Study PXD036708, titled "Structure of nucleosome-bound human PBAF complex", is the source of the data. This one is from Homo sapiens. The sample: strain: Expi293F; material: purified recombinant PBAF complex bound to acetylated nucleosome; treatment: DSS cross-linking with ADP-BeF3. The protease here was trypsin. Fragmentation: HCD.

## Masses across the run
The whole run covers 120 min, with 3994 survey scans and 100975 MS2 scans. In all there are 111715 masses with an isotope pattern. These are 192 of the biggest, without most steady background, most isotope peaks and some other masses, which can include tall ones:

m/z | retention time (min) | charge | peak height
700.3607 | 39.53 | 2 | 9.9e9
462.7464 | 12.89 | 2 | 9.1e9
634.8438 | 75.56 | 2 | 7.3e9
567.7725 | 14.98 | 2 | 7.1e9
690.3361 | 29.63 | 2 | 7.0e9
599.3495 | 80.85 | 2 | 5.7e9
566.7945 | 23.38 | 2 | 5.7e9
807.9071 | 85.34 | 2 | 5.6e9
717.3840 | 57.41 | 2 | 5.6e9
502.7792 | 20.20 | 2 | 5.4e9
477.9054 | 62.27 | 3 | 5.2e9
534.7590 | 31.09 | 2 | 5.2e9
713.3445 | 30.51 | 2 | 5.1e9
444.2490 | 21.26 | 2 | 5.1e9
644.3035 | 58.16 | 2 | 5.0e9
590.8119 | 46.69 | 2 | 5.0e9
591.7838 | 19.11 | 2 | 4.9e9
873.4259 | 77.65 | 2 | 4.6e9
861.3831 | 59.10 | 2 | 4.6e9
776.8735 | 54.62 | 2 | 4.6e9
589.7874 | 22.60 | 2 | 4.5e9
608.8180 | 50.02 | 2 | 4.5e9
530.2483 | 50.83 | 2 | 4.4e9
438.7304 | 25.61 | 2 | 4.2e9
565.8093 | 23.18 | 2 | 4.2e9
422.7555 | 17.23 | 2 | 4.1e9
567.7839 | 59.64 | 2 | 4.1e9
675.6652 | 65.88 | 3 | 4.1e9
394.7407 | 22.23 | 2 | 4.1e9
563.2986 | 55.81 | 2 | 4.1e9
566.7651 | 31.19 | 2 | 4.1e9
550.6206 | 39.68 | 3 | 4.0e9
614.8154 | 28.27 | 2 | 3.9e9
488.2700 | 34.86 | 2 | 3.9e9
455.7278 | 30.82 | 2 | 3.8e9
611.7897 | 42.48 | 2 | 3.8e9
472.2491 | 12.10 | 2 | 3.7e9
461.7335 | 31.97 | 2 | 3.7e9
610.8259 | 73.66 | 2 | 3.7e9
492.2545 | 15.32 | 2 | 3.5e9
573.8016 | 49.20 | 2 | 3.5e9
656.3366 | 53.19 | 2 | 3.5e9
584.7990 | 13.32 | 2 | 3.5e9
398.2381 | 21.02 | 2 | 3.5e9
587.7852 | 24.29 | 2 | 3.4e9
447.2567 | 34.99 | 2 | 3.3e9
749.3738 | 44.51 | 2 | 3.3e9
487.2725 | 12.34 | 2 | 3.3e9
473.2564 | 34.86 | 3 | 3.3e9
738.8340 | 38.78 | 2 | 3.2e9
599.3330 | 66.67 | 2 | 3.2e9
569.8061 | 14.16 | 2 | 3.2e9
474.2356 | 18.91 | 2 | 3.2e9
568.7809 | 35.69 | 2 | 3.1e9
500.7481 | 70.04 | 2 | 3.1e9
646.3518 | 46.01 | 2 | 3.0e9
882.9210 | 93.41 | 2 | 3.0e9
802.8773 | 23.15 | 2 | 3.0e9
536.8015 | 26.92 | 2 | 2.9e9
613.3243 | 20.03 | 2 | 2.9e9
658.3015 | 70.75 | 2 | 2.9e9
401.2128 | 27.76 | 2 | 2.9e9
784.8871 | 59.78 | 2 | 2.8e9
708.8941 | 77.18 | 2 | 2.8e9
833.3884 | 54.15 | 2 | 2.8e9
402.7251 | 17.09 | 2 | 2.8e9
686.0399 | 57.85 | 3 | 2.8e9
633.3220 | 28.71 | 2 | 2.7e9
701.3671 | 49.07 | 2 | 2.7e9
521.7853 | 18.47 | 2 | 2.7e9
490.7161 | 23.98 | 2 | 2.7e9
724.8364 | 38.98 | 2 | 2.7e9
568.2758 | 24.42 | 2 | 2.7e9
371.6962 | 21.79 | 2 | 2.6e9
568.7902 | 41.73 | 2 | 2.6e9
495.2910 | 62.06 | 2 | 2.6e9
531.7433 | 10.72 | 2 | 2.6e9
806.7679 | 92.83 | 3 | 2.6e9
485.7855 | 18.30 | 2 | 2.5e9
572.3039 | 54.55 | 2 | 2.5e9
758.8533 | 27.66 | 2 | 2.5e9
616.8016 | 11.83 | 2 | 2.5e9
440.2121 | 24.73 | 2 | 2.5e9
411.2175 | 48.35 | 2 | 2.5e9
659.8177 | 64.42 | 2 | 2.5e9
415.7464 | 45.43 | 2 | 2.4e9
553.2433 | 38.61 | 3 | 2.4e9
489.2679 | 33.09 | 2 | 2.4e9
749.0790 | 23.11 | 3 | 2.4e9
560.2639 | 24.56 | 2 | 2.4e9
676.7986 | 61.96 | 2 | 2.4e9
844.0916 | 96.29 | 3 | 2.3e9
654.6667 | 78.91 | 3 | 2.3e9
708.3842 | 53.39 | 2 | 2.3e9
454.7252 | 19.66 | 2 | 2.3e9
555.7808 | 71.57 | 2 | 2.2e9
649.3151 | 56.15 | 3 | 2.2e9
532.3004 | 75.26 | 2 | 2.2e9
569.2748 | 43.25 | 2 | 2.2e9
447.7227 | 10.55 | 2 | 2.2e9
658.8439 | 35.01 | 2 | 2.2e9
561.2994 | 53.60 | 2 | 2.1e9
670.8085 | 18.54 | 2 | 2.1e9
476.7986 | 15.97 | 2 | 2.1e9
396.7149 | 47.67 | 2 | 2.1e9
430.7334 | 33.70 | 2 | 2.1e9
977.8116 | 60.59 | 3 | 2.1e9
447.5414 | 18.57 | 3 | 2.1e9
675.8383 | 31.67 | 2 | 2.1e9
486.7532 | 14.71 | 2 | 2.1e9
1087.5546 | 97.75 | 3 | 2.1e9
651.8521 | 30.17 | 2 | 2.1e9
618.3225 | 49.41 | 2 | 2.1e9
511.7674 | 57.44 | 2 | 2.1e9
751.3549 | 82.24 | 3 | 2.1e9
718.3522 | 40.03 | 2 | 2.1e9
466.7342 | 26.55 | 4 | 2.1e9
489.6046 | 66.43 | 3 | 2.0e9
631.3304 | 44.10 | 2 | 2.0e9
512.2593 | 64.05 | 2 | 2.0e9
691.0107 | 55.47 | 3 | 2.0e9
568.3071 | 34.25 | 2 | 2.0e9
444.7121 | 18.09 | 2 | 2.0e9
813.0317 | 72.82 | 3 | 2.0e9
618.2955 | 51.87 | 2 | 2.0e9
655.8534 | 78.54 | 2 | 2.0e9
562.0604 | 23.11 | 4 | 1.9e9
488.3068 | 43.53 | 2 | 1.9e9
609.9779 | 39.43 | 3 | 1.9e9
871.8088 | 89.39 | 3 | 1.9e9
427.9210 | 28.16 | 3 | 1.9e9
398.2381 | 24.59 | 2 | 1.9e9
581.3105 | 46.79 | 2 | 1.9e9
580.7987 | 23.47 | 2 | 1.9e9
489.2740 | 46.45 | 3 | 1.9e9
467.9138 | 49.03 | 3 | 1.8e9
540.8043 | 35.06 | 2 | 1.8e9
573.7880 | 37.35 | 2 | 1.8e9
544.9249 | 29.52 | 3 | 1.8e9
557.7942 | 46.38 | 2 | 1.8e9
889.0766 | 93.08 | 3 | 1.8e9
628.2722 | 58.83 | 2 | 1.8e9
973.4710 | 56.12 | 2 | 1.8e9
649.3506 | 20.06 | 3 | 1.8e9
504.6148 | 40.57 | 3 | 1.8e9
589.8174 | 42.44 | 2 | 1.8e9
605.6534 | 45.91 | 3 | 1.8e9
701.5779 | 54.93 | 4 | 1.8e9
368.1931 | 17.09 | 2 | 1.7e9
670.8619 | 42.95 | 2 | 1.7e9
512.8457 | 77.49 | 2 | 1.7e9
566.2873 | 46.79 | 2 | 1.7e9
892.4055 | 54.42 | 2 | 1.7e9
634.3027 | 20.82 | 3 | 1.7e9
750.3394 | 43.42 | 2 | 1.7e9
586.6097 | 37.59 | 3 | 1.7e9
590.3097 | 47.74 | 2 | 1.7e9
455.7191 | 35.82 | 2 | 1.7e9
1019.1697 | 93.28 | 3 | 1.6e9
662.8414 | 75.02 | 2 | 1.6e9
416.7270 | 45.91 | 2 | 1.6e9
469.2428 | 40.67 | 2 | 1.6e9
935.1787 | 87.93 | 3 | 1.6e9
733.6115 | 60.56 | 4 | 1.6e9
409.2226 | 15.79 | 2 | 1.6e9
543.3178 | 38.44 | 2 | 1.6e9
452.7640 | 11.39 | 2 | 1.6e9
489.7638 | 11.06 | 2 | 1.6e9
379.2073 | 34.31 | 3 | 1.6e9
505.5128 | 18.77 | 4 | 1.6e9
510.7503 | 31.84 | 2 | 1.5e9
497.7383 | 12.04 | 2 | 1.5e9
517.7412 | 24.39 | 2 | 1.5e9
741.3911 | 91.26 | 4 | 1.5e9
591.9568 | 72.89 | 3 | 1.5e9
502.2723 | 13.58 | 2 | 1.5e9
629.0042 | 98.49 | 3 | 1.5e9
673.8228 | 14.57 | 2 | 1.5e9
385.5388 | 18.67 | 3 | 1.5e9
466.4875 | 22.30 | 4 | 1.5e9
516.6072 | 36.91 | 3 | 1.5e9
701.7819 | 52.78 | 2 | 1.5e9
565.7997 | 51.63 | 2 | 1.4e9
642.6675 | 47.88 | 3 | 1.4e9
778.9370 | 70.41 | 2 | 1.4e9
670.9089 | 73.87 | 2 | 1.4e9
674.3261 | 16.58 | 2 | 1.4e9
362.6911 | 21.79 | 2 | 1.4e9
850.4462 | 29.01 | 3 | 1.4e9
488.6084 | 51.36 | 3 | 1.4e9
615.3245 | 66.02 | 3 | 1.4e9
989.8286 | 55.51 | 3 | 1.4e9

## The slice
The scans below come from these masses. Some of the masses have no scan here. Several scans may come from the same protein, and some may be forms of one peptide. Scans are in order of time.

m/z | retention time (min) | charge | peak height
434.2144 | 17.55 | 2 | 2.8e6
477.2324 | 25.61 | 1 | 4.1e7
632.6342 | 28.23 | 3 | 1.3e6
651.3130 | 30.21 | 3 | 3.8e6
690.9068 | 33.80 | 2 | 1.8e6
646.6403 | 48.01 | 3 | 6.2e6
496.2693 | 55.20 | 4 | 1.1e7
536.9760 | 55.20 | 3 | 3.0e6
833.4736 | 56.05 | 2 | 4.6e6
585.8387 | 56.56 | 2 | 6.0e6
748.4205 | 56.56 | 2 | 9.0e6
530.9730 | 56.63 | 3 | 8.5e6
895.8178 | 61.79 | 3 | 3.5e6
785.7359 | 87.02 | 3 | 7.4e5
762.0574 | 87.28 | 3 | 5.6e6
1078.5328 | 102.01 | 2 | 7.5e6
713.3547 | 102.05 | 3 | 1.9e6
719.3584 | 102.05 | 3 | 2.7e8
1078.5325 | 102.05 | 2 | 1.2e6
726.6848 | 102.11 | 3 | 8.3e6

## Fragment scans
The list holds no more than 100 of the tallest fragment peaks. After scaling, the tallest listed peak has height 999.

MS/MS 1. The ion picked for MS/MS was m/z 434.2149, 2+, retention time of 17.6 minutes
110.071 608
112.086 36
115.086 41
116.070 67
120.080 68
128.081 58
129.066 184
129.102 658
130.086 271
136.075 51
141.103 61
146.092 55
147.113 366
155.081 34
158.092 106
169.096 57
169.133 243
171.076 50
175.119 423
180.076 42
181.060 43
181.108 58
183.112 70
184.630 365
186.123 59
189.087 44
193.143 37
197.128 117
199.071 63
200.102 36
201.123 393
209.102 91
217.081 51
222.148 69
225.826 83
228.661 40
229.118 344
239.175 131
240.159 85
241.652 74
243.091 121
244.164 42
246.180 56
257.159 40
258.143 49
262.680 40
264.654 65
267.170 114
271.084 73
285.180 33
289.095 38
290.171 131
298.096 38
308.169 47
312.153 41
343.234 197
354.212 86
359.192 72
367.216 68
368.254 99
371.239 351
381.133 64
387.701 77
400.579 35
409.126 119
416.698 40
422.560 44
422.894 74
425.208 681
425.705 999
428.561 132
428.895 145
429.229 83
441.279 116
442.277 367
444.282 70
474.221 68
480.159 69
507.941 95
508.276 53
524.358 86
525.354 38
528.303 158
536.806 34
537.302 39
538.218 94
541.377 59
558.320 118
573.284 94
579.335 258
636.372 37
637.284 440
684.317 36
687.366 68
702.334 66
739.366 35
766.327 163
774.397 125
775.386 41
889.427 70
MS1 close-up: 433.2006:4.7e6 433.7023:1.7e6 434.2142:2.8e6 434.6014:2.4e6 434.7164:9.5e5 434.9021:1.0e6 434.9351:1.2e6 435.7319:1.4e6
Interpretation: QC[+57.0215]HAPVR
Chance of being right: 98%
Protein: Bromodomain-containing protein 7 (BRD7, Q9NPI1)
Ion assignments:
175.119 y1+
371.239 y3+
442.277 y4+
579.335 y5+
290.171 y5++
739.366 y6+
289.095 b2+
158.092 y1-NH3+
257.159 y2-NH3+
354.212 y3-NH3+
271.084 b2-H2O+
409.126 b3-NH3+
425.208 prec-H2O++
425.705 prec-NH3++
110.071 imm(H)
112.086 imm(R-NH3)

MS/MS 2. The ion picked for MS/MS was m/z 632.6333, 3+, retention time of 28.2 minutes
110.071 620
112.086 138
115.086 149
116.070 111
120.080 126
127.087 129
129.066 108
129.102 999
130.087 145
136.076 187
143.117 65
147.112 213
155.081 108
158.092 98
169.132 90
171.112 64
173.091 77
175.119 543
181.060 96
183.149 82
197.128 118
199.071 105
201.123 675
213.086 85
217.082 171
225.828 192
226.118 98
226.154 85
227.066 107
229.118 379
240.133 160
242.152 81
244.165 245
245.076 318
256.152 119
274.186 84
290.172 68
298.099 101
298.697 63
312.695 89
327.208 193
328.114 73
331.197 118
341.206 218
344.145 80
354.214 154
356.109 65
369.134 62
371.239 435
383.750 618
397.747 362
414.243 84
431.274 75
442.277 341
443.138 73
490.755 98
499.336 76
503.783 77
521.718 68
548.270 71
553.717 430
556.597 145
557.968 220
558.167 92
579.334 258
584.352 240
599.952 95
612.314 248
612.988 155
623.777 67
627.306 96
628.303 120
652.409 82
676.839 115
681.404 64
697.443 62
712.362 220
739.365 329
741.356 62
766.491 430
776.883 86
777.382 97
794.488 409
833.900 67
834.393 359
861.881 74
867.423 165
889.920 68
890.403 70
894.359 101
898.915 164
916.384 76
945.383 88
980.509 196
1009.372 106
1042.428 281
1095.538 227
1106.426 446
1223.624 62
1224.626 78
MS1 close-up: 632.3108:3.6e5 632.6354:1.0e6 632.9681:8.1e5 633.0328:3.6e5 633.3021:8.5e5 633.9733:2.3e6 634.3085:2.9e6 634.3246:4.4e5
Against scan 1, this peptide measures about 1028.46 Da heavier. Recurring here: that scan's y1+, y3+, y4+, y5+, y5++ and y6+.
Interpretation: VEN[+0.9840]EAEKDLQC[+57.0215]HAPVR
Chance of being right: 99%
Protein: Bromodomain-containing protein 7 (BRD7, Q9NPI1)
Ion assignments:
175.119 y1+
274.186 y2+
371.239 y3+
442.277 y4+
579.334 y5+
290.172 y5++
739.365 y6+
867.423 y7+
980.509 y8+
490.755 y8++
1095.538 y9+
548.270 y9++
1223.624 y10+
612.314 y10++
676.839 y11++
712.362 y12++
776.883 y13++
834.393 y14++
556.597 y14+++
898.915 y15++
229.118 b2+
344.145 b3+
916.384 b8+
158.092 y1-NH3+
354.214 y3-NH3+
890.403 y15-NH3++
201.123 a2+
369.134 int(C[+57.0215]HA)
110.071 imm(H)
112.086 imm(R-NH3)
777.382 y13++ isotope
1224.626 y10+ isotope

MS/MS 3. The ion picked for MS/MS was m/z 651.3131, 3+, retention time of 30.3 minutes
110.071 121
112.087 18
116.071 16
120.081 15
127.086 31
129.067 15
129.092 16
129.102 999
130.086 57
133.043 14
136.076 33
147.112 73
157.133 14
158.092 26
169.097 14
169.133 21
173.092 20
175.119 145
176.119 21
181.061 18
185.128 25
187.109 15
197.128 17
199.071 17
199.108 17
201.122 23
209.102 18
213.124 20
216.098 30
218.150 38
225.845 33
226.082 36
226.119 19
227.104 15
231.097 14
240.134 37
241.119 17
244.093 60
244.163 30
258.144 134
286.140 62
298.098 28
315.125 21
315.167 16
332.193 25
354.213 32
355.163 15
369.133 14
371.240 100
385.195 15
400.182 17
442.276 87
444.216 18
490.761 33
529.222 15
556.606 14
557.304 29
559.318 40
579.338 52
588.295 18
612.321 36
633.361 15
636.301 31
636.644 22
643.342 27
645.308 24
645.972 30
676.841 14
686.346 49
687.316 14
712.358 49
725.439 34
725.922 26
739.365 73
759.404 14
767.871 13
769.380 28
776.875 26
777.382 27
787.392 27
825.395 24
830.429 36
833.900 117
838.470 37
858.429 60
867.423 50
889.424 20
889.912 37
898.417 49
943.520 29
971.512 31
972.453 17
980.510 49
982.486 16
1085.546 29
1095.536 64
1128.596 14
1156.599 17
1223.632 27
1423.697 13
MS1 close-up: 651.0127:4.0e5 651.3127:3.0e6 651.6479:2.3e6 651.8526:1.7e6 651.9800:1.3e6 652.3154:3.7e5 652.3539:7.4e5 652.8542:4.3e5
Relative to scan 2, the neutral mass is about 56.04 Da heavier. The peaks in common include that scan's y8+, y8++, y9+, y10+, y10++, y11++, y12++ and y13++. Shifted by that mass: that scan's b3+ to 400.182.
Interpretation: [+57.0215]-VENEAEKDLQC[+57.0215]HAPVR
Chance of being right: 85%
Protein: Bromodomain-containing protein 7 (BRD7, Q9NPI1)
Ion assignments:
175.119 y1+
371.240 y3+
442.276 y4+
579.338 y5+
739.365 y6+
867.423 y7+
980.510 y8+
490.761 y8++
1095.536 y9+
1223.632 y10+
612.321 y10++
676.841 y11++
1423.697 y12+
712.358 y12++
776.875 y13++
833.900 y14++
898.417 y15++
286.140 b2+
400.182 b3+
529.222 b4+
158.092 y1-NH3+
354.213 y3-NH3+
767.871 y13-H2O++
825.395 y14-NH3++
889.912 y15-NH3++
129.102 a1+
258.144 a2+
645.308 prec-H2O+++
169.097 int(AP)
169.133 int(PV-CO)
197.128 int(PV)
209.102 int(HA)
216.098 int(EN-CO)
226.082 int(EN-H2O)
244.093 int(EN)
298.098 int(C[+57.0215]H)
369.133 int(C[+57.0215]HA)
110.071 imm(H)
112.087 imm(R-NH3)
133.043 imm(C(cam))
777.382 y13++ isotope

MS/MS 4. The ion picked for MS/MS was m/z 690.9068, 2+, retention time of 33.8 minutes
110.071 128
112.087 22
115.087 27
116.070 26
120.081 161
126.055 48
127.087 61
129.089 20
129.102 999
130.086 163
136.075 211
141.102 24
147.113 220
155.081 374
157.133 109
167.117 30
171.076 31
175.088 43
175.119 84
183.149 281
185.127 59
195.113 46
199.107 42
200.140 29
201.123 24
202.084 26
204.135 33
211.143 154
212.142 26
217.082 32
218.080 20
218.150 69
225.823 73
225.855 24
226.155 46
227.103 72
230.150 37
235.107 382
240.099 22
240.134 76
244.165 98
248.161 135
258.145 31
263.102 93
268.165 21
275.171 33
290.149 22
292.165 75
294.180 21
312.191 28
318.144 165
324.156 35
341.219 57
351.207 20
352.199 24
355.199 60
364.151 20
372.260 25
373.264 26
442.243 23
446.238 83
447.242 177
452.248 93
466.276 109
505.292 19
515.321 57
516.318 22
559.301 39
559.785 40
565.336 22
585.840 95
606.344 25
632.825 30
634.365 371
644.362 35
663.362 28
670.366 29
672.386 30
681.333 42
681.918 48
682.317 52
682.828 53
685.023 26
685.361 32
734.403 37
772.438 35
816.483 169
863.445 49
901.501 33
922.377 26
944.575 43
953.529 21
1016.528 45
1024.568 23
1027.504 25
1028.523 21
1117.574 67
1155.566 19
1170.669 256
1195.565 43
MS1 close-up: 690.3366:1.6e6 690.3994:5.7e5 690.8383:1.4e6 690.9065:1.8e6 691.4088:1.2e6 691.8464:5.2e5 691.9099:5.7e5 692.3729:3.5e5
Interpretation: LPPEKPLTSSLAK
Chance of being right: 99%
Protein: Bromodomain-containing protein 7 (BRD7, Q9NPI1)
Ion assignments:
147.113 y1+
218.150 y2+
505.292 y5+
606.344 y6+
816.483 y8+
944.575 y9+
1170.669 y11+
585.840 y11++
634.365 y12++
211.143 b2+
565.336 b5+
129.102 y1-H2O+
130.086 y1-NH3+
200.140 y2-H2O+
201.123 y2-NH3+
183.149 a2+
294.180 int(PLT-H2O)
312.191 int(PLT)
324.156 int(PPE)
355.199 int(PEK)
452.248 int(PPEK)

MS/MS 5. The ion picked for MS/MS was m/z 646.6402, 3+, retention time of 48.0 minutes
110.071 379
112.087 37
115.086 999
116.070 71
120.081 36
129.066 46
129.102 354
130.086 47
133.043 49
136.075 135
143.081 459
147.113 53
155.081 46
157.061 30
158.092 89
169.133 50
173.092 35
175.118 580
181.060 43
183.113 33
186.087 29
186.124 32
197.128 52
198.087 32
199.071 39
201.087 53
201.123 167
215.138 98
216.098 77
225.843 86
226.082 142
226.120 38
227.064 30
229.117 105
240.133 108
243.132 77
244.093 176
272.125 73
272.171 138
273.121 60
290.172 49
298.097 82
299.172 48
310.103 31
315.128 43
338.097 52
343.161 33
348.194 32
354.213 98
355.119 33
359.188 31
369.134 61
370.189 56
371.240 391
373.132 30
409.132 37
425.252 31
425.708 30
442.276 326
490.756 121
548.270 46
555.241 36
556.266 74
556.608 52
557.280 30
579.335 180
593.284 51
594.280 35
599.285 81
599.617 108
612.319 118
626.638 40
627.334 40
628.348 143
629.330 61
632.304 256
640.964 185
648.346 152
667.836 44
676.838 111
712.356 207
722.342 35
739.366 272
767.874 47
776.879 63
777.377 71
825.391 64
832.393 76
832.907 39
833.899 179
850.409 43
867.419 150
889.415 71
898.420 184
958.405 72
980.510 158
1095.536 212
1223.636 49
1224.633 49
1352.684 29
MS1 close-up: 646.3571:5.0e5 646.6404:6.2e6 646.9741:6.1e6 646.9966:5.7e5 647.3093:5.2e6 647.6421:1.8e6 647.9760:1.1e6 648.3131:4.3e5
Against scan 3, this peptide measures about 14.02 Da lighter. Shared peaks include that scan's y9+, y10+, y10++, y11++, y12++, y13++, y14++ and y15++. Moved by the same mass: that scan's b2+ to 272.125.
Interpretation: [+43.0058]-VENEAEKDLQC[+57.0215]HAPVR
Chance of being right: 90%
Protein: Bromodomain-containing protein 7 (BRD7, Q9NPI1)
Ion assignments:
175.118 y1+
371.240 y3+
186.124 y3++
442.276 y4+
579.335 y5+
290.172 y5++
739.366 y6+
370.189 y6++
867.419 y7+
980.510 y8+
490.756 y8++
1095.536 y9+
548.270 y9++
1223.636 y10+
612.319 y10++
1352.684 y11+
676.838 y11++
712.356 y12++
776.879 y13++
833.899 y14++
556.266 y14+++
898.420 y15++
599.285 y15+++
143.081 b1+
272.125 b2+
958.405 b8+
158.092 y1-NH3+
354.213 y3-NH3+
425.252 y4-NH3+
722.342 y6-NH3+
850.409 y7-NH3+
425.708 y7-NH3++
667.836 y11-H2O++
767.874 y13-H2O++
825.391 y14-NH3++
889.415 y15-H2O++
369.134 b3-NH3+
115.086 a1+
640.964 prec-NH3+++
169.133 int(PV-CO)
173.092 int(EA-CO)
197.128 int(PV)
201.087 int(EA)
201.123 int(DL-CO)
216.098 int(EN-CO)
226.082 int(EN-H2O)
229.117 int(DL)
244.093 int(EN)
298.097 int(C[+57.0215]H)
315.128 int(NEA)
110.071 imm(H)
112.087 imm(R-NH3)
133.043 imm(C(cam))
599.617 y15+++ isotope
777.377 y13++ isotope
1224.633 y10+ isotope

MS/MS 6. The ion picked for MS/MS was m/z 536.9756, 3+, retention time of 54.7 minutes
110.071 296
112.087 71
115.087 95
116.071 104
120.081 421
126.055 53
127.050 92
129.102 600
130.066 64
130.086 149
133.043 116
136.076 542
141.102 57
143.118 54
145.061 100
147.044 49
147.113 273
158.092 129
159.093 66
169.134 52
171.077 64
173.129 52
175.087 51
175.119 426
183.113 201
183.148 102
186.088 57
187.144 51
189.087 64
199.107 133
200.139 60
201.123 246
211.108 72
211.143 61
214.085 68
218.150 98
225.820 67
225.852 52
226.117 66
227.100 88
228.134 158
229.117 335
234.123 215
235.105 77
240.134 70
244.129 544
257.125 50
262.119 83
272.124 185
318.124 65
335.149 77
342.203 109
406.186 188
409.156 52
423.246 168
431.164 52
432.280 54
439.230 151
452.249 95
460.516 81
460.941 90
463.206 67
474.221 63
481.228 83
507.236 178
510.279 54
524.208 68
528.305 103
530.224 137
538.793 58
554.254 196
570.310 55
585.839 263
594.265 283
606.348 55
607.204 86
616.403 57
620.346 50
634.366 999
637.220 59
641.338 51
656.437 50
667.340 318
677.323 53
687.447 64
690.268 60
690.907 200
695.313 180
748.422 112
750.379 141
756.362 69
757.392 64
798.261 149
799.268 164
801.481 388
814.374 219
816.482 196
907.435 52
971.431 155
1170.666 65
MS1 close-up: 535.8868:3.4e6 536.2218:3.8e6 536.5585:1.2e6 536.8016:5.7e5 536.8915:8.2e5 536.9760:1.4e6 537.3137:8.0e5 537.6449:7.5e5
Against scan 4, the neutral mass is about 228.11 Da heavier. The peaks in common include that scan's y1+, y2+, y6+, y8+, y11+, y11++ and y12++.
Interpretation: LDLPPEKPLTSSLAK
Chance of being right: 99%
Protein: Bromodomain-containing protein 7 (BRD7, Q9NPI1)
Ion assignments:
147.113 y1+
218.150 y2+
606.348 y6+
816.482 y8+
1170.666 y11+
585.839 y11++
634.366 y12++
423.246 y12+++
690.907 y13++
460.941 y13+++
748.422 y14++
229.117 b2+
342.203 b3+
129.102 y1-H2O+
130.086 y1-NH3+
200.139 y2-H2O+
528.305 y10-H2O++
211.108 b2-H2O+
201.123 a2+
452.249 int(PPEK)

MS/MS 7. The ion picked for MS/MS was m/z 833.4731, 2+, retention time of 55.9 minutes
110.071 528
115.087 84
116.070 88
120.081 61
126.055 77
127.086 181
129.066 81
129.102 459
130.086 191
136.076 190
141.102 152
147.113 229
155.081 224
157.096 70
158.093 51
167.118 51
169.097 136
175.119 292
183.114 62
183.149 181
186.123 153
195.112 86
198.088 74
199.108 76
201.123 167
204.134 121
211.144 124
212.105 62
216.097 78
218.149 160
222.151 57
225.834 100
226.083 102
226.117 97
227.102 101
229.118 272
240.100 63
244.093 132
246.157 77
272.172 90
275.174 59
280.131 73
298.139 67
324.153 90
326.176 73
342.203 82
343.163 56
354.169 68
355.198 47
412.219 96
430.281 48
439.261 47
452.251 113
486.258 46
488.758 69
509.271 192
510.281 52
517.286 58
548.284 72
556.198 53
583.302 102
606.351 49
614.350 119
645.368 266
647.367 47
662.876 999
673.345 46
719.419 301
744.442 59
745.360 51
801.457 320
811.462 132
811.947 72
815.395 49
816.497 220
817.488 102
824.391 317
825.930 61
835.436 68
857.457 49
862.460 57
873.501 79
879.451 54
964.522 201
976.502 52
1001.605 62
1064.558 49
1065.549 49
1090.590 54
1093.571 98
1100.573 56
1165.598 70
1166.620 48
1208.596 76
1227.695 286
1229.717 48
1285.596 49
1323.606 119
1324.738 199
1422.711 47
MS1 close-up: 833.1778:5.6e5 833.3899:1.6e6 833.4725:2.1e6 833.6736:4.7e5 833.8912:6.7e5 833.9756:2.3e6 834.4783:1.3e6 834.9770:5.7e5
Interpretation: no peptide assigned

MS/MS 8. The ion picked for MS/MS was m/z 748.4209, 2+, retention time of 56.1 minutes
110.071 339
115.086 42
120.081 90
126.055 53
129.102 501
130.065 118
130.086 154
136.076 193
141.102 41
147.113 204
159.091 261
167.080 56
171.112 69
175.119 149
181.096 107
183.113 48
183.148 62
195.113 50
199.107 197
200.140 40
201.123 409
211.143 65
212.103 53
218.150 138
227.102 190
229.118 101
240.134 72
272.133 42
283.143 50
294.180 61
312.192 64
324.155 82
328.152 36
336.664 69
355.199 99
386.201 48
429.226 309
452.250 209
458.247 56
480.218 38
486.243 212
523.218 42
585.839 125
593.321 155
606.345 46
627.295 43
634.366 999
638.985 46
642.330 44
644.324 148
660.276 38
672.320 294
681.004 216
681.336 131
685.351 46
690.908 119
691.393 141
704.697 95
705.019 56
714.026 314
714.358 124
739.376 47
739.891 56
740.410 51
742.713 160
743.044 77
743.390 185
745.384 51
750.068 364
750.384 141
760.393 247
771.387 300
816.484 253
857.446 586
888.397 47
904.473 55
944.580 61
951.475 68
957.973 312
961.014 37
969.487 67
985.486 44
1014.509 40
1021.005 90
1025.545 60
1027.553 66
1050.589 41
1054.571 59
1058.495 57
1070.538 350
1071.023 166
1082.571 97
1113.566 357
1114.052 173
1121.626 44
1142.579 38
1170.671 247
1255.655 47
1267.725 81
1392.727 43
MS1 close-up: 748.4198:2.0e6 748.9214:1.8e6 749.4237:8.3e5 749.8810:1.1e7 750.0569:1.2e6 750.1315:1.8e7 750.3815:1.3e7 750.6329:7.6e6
Relative to scan 6, the neutral mass is about 113.08 Da lighter. Shared peaks include that scan's y1+, y2+, y6+, y8+, y11+, y11++, y12++ and y13++.
Interpretation: DLPPEKPLTSSLAK
Chance of being right: 99%
Protein: Bromodomain-containing protein 7 (BRD7, Q9NPI1)
Ion assignments:
147.113 y1+
218.150 y2+
606.345 y6+
816.484 y8+
944.580 y9+
1170.671 y11+
585.839 y11++
1267.725 y12+
634.366 y12++
690.908 y13++
229.118 b2+
129.102 y1-H2O+
130.086 y1-NH3+
200.140 y2-H2O+
760.393 b7-NH3+
201.123 a2+
294.180 int(PLT-H2O)
312.192 int(PLT)
324.155 int(PPE)
355.199 int(PEK)
452.250 int(PPEK)

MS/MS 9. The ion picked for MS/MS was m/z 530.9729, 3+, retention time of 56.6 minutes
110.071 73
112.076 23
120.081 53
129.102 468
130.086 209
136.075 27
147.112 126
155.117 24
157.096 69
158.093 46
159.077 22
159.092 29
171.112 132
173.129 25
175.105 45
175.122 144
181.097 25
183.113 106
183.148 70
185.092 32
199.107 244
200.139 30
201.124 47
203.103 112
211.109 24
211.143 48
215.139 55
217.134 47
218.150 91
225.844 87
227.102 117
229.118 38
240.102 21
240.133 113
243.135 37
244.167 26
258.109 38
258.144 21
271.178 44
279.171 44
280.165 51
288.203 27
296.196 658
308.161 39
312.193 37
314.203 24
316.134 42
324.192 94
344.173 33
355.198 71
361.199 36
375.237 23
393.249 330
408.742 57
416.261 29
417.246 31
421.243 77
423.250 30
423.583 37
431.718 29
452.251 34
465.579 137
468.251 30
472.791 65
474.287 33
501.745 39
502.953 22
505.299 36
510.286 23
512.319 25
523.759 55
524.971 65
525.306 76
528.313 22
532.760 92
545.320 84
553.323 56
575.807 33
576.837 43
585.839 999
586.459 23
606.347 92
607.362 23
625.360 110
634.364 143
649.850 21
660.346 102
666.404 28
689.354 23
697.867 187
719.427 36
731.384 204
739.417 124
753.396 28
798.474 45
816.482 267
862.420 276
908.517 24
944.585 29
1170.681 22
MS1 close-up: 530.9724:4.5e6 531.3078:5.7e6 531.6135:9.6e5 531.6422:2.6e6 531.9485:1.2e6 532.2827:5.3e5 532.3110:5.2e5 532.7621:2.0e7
Relative to scan 6, the neutral mass is about 18.01 Da lighter. Shared peaks include that scan's y1+, y2+, y6+, y8+, y11+, y11++ and y12++. Shifted by that mass, divided by the ion's charge: scan 6's b2+ to 211.109, b3+ to 324.192, y14++ to 739.417.
Interpretation: LD[-18.0106]LPPEKPLTSSLAK
Chance of being right: 85%
Protein: Bromodomain-containing protein 7 (BRD7, Q9NPI1)
Ion assignments:
147.112 y1+
218.150 y2+
505.299 y5+
606.347 y6+
719.427 y7+
816.482 y8+
408.742 y8++
944.585 y9+
472.791 y9++
1170.681 y11+
585.839 y11++
634.364 y12++
739.417 y14++
211.109 b2+
324.192 b3+
421.243 b4+
129.102 y1-H2O+
130.086 y1-NH3+
200.139 y2-H2O+
201.124 y2-NH3+
314.203 y3-NH3+
798.474 y8-H2O+
528.313 y10-H2O++
576.837 y11-H2O++
625.360 y12-H2O++
183.113 a2+
296.196 a3+
393.249 a4+
524.971 prec-H2O+++
525.306 prec-NH3+++
183.148 int(LP-CO)
199.107 int(PE-CO)
211.143 int(LP)
215.139 int(LT)
227.102 int(PE)
240.133 int(EK-H2O)
258.144 int(EK)
308.161 int(D[-18.0106]LP)
312.193 int(PLT)
355.198 int(PEK)
452.251 int(PPEK)

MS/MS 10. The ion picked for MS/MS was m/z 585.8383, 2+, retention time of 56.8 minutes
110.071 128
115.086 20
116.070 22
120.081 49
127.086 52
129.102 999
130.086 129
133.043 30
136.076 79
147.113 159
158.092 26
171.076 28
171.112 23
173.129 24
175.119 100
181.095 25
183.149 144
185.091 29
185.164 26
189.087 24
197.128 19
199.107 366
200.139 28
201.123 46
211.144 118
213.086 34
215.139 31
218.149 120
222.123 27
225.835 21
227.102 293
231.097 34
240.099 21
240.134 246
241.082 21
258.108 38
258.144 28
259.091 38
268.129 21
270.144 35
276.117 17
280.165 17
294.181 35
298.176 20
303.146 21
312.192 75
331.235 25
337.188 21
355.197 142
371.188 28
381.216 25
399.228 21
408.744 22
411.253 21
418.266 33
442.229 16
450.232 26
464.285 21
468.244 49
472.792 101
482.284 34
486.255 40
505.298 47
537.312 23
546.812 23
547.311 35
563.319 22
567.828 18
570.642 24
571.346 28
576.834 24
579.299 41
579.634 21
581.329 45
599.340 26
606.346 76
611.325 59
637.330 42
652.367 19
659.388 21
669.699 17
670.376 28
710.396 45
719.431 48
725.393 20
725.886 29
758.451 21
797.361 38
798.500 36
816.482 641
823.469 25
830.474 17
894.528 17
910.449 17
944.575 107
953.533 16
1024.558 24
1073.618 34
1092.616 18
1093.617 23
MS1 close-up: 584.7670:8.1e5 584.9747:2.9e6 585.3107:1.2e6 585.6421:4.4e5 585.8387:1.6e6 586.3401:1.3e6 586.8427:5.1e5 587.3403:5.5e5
Compared with scan 4, this peptide measures about 210.14 Da lighter. Recurring here: that scan's y1+, y2+, y5+, y6+, y8+ and y9+. Moved by the same mass: scan 4's b5+ to 355.197 (b3+ here).
Interpretation: PEKPLTSSLAK
Chance of being right: 99%
Protein: Bromodomain-containing protein 7 (BRD7, Q9NPI1)
Ion assignments:
147.113 y1+
218.149 y2+
331.235 y3+
418.266 y4+
505.298 y5+
606.346 y6+
719.431 y7+
816.482 y8+
408.744 y8++
944.575 y9+
472.792 y9++
1073.618 y10+
537.312 y10++
227.102 b2+
355.197 b3+
953.533 b9+
1024.558 b10+
129.102 y1-H2O+
130.086 y1-NH3+
200.139 y2-H2O+
201.123 y2-NH3+
337.188 b3-H2O+
199.107 a2+
576.834 prec-H2O++
258.108 int(TSS-H2O)
276.117 int(TSS)
294.181 int(PLT-H2O)
312.192 int(PLT)
486.255 int(PLTSS)
599.340 int(PLTSSL)

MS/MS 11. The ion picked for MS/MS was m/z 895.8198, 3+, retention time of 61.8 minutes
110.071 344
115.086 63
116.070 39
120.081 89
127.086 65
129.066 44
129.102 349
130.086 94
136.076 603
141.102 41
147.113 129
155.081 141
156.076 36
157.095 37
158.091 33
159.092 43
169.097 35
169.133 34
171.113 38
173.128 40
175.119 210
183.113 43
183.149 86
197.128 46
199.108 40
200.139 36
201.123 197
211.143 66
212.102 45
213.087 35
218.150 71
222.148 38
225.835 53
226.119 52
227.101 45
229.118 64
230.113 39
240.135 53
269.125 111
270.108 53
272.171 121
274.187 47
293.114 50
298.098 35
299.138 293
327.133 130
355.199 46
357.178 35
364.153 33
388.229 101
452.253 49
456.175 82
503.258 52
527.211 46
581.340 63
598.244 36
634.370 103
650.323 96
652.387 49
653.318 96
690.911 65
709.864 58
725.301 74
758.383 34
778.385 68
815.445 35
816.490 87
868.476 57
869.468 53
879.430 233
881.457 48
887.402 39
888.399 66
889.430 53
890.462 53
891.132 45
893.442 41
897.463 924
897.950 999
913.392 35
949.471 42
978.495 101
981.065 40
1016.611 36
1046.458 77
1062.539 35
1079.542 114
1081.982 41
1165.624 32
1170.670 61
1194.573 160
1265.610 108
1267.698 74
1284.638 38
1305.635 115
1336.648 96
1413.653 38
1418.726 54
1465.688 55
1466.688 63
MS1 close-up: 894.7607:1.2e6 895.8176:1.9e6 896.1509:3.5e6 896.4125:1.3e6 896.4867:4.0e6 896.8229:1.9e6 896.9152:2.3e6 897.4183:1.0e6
Relative to scan 6, this peptide measures about 1076.53 Da heavier. Recurring here: that scan's y1+, y2+, y8+, y11+, y12++ and y13++. Shifted by that mass: that scan's b2+ to 1305.635 (b11+ here), b3+ to 1418.726 (b12+ here).
Interpretation: DLQC[+57.0215]HAPVRLDLPPEKPLTSSLAK
Chance of being right: 90%
Protein: Bromodomain-containing protein 7 (BRD7, Q9NPI1)
Ion assignments:
147.113 y1+
218.150 y2+
816.490 y8+
1170.670 y11+
634.370 y12++
690.911 y13++
981.065 y18++
1016.611 y19++
229.118 b2+
357.178 b3+
725.301 b6+
1305.635 b11+
653.318 b11++
1418.726 b12+
709.864 b12++
758.383 b13++
129.102 y1-H2O+
130.086 y1-NH3+
200.139 y2-H2O+
201.123 a2+
110.071 imm(H)
Probable co-eluting peptide: YYEAADTVTQFDNVR (2+), giving y1+ 175.119, y2+ 274.187, b2+ 327.133, y3+ 388.229, b3+ 456.175, y4+ 503.258, b4+ 527.211, y5+ 650.323, y6+ 778.385, y7+ 879.430, b8+ 913.392, y8+ 978.495, y9+ 1079.542, y10+ 1194.573, y11+ 1265.610, y12+ 1336.648, y13+ 1465.688

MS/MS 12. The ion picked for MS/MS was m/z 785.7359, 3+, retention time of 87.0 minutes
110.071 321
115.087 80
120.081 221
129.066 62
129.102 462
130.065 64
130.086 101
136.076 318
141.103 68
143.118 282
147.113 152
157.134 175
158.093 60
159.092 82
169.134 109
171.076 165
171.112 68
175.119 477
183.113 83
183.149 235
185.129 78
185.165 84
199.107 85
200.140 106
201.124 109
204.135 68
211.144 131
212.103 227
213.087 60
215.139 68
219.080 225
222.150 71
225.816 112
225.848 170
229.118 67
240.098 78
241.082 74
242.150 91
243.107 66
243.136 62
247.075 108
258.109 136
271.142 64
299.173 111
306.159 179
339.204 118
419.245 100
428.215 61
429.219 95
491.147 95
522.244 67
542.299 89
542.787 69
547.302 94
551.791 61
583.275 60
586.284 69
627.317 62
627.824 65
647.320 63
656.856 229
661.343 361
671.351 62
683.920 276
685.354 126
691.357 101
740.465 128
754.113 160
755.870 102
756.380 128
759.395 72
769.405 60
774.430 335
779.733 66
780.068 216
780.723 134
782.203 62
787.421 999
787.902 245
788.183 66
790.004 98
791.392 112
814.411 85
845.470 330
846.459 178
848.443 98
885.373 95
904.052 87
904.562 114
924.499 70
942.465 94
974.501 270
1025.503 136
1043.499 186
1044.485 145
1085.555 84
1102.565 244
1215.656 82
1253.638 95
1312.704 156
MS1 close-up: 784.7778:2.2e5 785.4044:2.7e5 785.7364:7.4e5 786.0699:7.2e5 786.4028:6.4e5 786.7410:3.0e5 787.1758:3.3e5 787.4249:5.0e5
Interpretation: AKQEEVEQTPLQEALNQLMR
Chance of being right: 99%
Protein: Bromodomain-containing protein 7 (BRD7, Q9NPI1)
Ion assignments:
175.119 y1+
306.159 y2+
419.245 y3+
547.302 y4+
661.343 y5+
774.430 y6+
845.470 y7+
974.501 y8+
1102.565 y9+
551.791 y9++
1215.656 y10+
1312.704 y11+
656.856 y11++
200.140 b2+
586.284 b5+
685.354 b6+
942.465 b8+
1043.499 b9+
522.244 b9++
1253.638 b11+
627.317 b11++
691.357 b12++
755.870 b13++
791.392 b14++
158.093 y1-NH3+
1085.555 y9-NH3+
542.787 y9-H2O++
183.113 b2-NH3+
1025.503 b9-H2O+
779.733 prec-H2O+++
780.068 prec-NH3+++
299.173 int(ALN)
339.204 int(PLQ)
428.215 int(EALN)
627.824 b11++ isotope

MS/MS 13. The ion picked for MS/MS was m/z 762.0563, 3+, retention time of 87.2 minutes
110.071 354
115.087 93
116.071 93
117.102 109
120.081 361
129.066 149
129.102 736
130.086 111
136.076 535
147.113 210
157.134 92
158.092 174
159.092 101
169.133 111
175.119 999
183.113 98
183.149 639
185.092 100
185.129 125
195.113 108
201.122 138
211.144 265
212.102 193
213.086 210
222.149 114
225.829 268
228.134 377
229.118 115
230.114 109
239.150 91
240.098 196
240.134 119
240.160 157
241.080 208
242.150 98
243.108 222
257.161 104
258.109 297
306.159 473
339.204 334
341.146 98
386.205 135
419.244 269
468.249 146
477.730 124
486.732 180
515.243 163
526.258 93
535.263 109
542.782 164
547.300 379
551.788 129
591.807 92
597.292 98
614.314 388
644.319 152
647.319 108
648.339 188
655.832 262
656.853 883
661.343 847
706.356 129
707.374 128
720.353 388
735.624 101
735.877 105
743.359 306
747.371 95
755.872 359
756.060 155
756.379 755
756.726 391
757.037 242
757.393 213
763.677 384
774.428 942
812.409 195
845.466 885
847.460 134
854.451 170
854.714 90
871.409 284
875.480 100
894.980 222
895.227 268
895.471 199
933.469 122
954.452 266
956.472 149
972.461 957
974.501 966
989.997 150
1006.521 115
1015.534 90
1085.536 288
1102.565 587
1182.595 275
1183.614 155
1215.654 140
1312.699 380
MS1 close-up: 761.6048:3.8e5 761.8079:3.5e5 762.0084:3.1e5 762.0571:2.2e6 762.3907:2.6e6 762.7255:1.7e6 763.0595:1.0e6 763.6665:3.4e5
Relative to scan 12, the neutral mass is about 71.04 Da lighter. The peaks in common include scan 12's y6+, y7+, y8+, y9+, y9++, y10+, y11+ and y11++. Shifted by that mass, divided by the ion's charge: that scan's b5+ to 515.243 (b4+ here), b6+ to 614.314 (b5+ here), b8+ to 871.409 (b7+ here), b9+ to 972.461 (b8+ here), b9++ to 486.732 (b8++ here).
Interpretation: KQEEVEQTPLQEALNQLMR
Chance of being right: 99%
Protein: Bromodomain-containing protein 7 (BRD7, Q9NPI1)
Ion assignments:
175.119 y1+
306.159 y2+
419.244 y3+
547.300 y4+
661.343 y5+
774.428 y6+
845.466 y7+
974.501 y8+
1102.565 y9+
551.788 y9++
1215.654 y10+
1312.699 y11+
656.853 y11++
707.374 y12++
257.161 b2+
386.205 b3+
515.243 b4+
614.314 b5+
743.359 b6+
871.409 b7+
972.461 b8+
486.732 b8++
535.263 b9++
1182.595 b10+
591.807 b10++
655.832 b11++
720.353 b12++
755.872 b13++
812.409 b14++
933.469 b16++
989.997 b17++
158.092 y1-NH3+
644.319 y5-NH3+
757.393 y6-NH3+
1085.536 y9-NH3+
542.782 y9-H2O++
648.339 y11-NH3++
239.150 b2-H2O+
240.134 b2-NH3+
120.081 b2-H2O++
185.092 b3-NH3++
597.292 b5-NH3+
954.452 b8-H2O+
477.730 b8-H2O++
526.258 b9-H2O++
647.319 b11-NH3++
756.060 prec-H2O+++
756.379 prec-NH3+++
157.134 int(AL-CO)
183.149 int(PL-CO)
185.129 int(AL)
201.122 int(EV-CO)
211.144 int(PL)
212.102 int(QT-H2O)
228.134 int(LN)
229.118 int(EV)
230.114 int(QT)
240.098 int(QE-H2O)
242.150 int(LQ)
243.108 int(NQ)
258.109 int(QE)
339.204 int(PLQ)

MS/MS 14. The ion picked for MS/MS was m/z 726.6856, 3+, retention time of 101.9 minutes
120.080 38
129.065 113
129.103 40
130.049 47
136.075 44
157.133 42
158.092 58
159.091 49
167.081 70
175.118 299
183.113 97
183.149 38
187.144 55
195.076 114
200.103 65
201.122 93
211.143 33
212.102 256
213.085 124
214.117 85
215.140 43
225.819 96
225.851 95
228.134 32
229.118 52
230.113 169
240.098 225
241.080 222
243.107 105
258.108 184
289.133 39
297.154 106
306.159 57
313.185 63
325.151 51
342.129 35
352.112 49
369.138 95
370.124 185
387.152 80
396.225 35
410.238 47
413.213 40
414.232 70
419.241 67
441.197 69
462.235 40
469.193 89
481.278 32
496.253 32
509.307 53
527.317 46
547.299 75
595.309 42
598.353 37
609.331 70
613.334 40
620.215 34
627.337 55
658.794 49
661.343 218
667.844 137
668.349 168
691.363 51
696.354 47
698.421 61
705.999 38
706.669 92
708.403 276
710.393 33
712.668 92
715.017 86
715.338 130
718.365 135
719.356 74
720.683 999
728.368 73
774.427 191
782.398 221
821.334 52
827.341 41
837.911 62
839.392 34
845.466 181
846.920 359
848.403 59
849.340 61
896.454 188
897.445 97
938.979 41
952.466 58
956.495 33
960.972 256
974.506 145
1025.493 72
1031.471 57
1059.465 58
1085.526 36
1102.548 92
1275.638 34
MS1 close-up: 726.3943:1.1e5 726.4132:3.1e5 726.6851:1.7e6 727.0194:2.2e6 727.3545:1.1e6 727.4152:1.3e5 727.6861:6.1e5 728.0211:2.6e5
Interpretation: none found

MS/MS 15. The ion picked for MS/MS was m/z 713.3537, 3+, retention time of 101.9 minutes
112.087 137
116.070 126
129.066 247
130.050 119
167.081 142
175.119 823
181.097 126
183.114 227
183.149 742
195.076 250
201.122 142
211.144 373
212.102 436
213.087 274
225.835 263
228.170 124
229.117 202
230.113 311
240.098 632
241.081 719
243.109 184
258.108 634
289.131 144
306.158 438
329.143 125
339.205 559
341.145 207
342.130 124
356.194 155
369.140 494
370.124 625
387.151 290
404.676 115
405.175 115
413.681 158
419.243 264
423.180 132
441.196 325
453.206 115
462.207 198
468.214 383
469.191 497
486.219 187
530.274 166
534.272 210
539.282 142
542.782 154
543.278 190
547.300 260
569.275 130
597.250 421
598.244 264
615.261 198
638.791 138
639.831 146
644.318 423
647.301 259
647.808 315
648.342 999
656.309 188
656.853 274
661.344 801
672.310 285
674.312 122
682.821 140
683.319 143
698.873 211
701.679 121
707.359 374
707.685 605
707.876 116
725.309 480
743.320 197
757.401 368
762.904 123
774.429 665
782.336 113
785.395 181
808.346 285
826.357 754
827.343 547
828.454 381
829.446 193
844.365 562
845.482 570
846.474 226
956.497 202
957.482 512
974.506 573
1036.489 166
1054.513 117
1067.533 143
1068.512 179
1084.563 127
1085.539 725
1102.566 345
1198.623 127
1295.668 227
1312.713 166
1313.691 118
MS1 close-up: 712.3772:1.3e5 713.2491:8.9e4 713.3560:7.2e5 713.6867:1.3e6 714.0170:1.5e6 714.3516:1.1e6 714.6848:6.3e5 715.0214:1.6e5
Relative to scan 13, the neutral mass is about 146.11 Da lighter. Shared peaks include that scan's y3+, y4+, y5+, y6+, y8+, y9+, y11+ and y11++. Moved by the same mass: that scan's b8+ to 826.357 (b7+ here), b10+ to 1036.489 (b9+ here).
Interpretation: QEEVEQT[-18.0106]PLQEALNQLMR
Chance of being right: 90%
Protein: Bromodomain-containing protein 7 (BRD7, Q9NPI1)
Ion assignments:
175.119 y1+
306.158 y2+
419.243 y3+
547.300 y4+
661.344 y5+
774.429 y6+
974.506 y8+
1102.566 y9+
1312.713 y11+
656.853 y11++
258.108 b2+
387.151 b3+
486.219 b4+
615.261 b5+
743.320 b6+
826.357 b7+
1036.489 b9+
289.131 y2-NH3+
530.274 y4-NH3+
644.318 y5-NH3+
757.401 y6-NH3+
956.497 y8-H2O+
957.482 y8-NH3+
1084.563 y9-H2O+
1085.539 y9-NH3+
542.782 y9-H2O++
543.278 y9-NH3++
1198.623 y10-NH3+
1295.668 y11-NH3+
648.342 y11-NH3++
240.098 b2-H2O+
241.081 b2-NH3+
369.140 b3-H2O+
370.124 b3-NH3+
469.191 b4-NH3+
597.250 b5-H2O+
725.309 b6-H2O+
808.346 b7-H2O+
230.113 a2+
707.685 prec-NH3+++
181.097 int(T[-18.0106]P)
183.149 int(PL-CO)
201.122 int(EV-CO)
211.144 int(PL)
212.102 int(QT[-18.0106])
229.117 int(EV)
243.109 int(NQ)
329.143 int(QEA)
339.205 int(PLQ)
341.145 int(EQT[-18.0106])
356.194 int(LNQ)
539.282 int(PLQEA)
112.087 imm(R-NH3)

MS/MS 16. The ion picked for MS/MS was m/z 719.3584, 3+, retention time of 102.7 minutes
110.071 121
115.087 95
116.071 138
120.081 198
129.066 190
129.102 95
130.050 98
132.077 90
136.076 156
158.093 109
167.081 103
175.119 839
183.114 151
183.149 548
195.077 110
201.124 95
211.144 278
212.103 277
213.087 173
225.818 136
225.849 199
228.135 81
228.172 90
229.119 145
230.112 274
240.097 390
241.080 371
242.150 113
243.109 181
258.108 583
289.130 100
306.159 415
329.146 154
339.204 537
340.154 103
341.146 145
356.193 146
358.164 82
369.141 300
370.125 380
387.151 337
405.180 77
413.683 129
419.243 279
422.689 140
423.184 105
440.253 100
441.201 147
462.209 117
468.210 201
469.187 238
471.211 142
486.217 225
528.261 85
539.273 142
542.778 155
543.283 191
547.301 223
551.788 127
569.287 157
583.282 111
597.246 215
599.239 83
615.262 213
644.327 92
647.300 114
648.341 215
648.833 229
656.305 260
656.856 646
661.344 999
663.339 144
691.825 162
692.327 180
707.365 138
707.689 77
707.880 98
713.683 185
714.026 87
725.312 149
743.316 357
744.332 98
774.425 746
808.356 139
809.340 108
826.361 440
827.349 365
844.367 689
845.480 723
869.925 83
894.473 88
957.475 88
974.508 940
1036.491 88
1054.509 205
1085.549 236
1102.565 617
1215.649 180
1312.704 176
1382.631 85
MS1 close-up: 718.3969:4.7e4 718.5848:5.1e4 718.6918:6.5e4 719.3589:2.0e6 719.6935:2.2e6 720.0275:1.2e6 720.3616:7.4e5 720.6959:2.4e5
Against scan 15, the neutral mass is about 18.01 Da heavier. The peaks in common include scan 15's y3+, y4+, y5+, y6+, y8+, y9+, y11+ and y11++. Moved by the same mass: scan 15's b7+ to 844.367, b9+ to 1054.509.
Interpretation: QEEVEQTPLQEALNQLMR
Chance of being right: 99%
Protein: Bromodomain-containing protein 7 (BRD7, Q9NPI1)
Ion assignments:
175.119 y1+
306.159 y2+
419.243 y3+
547.301 y4+
661.344 y5+
774.425 y6+
974.508 y8+
1102.565 y9+
551.788 y9++
1215.649 y10+
1312.704 y11+
656.856 y11++
258.108 b2+
387.151 b3+
486.217 b4+
615.262 b5+
743.316 b6+
844.367 b7+
1054.509 b9+
1382.631 b12+
158.093 y1-NH3+
289.130 y2-NH3+
957.475 y8-NH3+
1085.549 y9-NH3+
542.778 y9-H2O++
648.341 y11-NH3++
240.097 b2-H2O+
241.080 b2-NH3+
369.141 b3-H2O+
370.125 b3-NH3+
468.210 b4-H2O+
597.246 b5-H2O+
725.312 b6-H2O+
826.361 b7-H2O+
1036.491 b9-H2O+
230.112 a2+
713.683 prec-NH3+++
183.149 int(PL-CO)
201.124 int(EV-CO)
211.144 int(PL)
228.135 int(LN)
229.119 int(EV)
242.150 int(LQ)
243.109 int(NQ)
329.146 int(QEA)
339.204 int(PLQ)
356.193 int(LNQ)
543.283 y9-H2O++ isotope

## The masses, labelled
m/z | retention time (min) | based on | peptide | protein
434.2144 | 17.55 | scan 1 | QC[+57.0215]HAPVR | BRD7
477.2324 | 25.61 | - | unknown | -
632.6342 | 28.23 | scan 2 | VEN[+0.9840]EAEKDLQC[+57.0215]HAPVR | BRD7
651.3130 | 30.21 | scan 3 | [+57.0215]-VENEAEKDLQC[+57.0215]HAPVR | BRD7
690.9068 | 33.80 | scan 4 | LPPEKPLTSSLAK | BRD7
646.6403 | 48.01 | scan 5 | [+43.0058]-VENEAEKDLQC[+57.0215]HAPVR | BRD7
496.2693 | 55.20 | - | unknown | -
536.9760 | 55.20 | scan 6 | LDLPPEKPLTSSLAK | BRD7
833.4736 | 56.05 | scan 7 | unknown | -
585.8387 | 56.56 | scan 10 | PEKPLTSSLAK | BRD7
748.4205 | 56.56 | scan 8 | DLPPEKPLTSSLAK | BRD7
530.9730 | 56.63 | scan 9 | LD[-18.0106]LPPEKPLTSSLAK | BRD7
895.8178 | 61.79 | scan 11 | DLQC[+57.0215]HAPVRLDLPPEKPLTSSLAK | BRD7
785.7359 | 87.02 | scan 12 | AKQEEVEQTPLQEALNQLMR | BRD7
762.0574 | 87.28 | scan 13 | KQEEVEQTPLQEALNQLMR | BRD7
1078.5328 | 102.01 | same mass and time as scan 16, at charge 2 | QEEVEQTPLQEALNQLMR | BRD7
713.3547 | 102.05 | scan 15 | QEEVEQT[-18.0106]PLQEALNQLMR | BRD7
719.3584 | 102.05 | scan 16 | QEEVEQTPLQEALNQLMR | BRD7
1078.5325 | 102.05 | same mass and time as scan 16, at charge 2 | QEEVEQTPLQEALNQLMR | BRD7
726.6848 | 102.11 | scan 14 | unknown | -

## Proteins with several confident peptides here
- Scans 1, 2, 3, 4, 5, 6, 8, 9, 10, 11, 12, 13, 15 and 16: 10 peptides of Bromodomain-containing protein 7 (BRD7, Q9NPI1). These scans cover residues 97-145 of its 651 residues.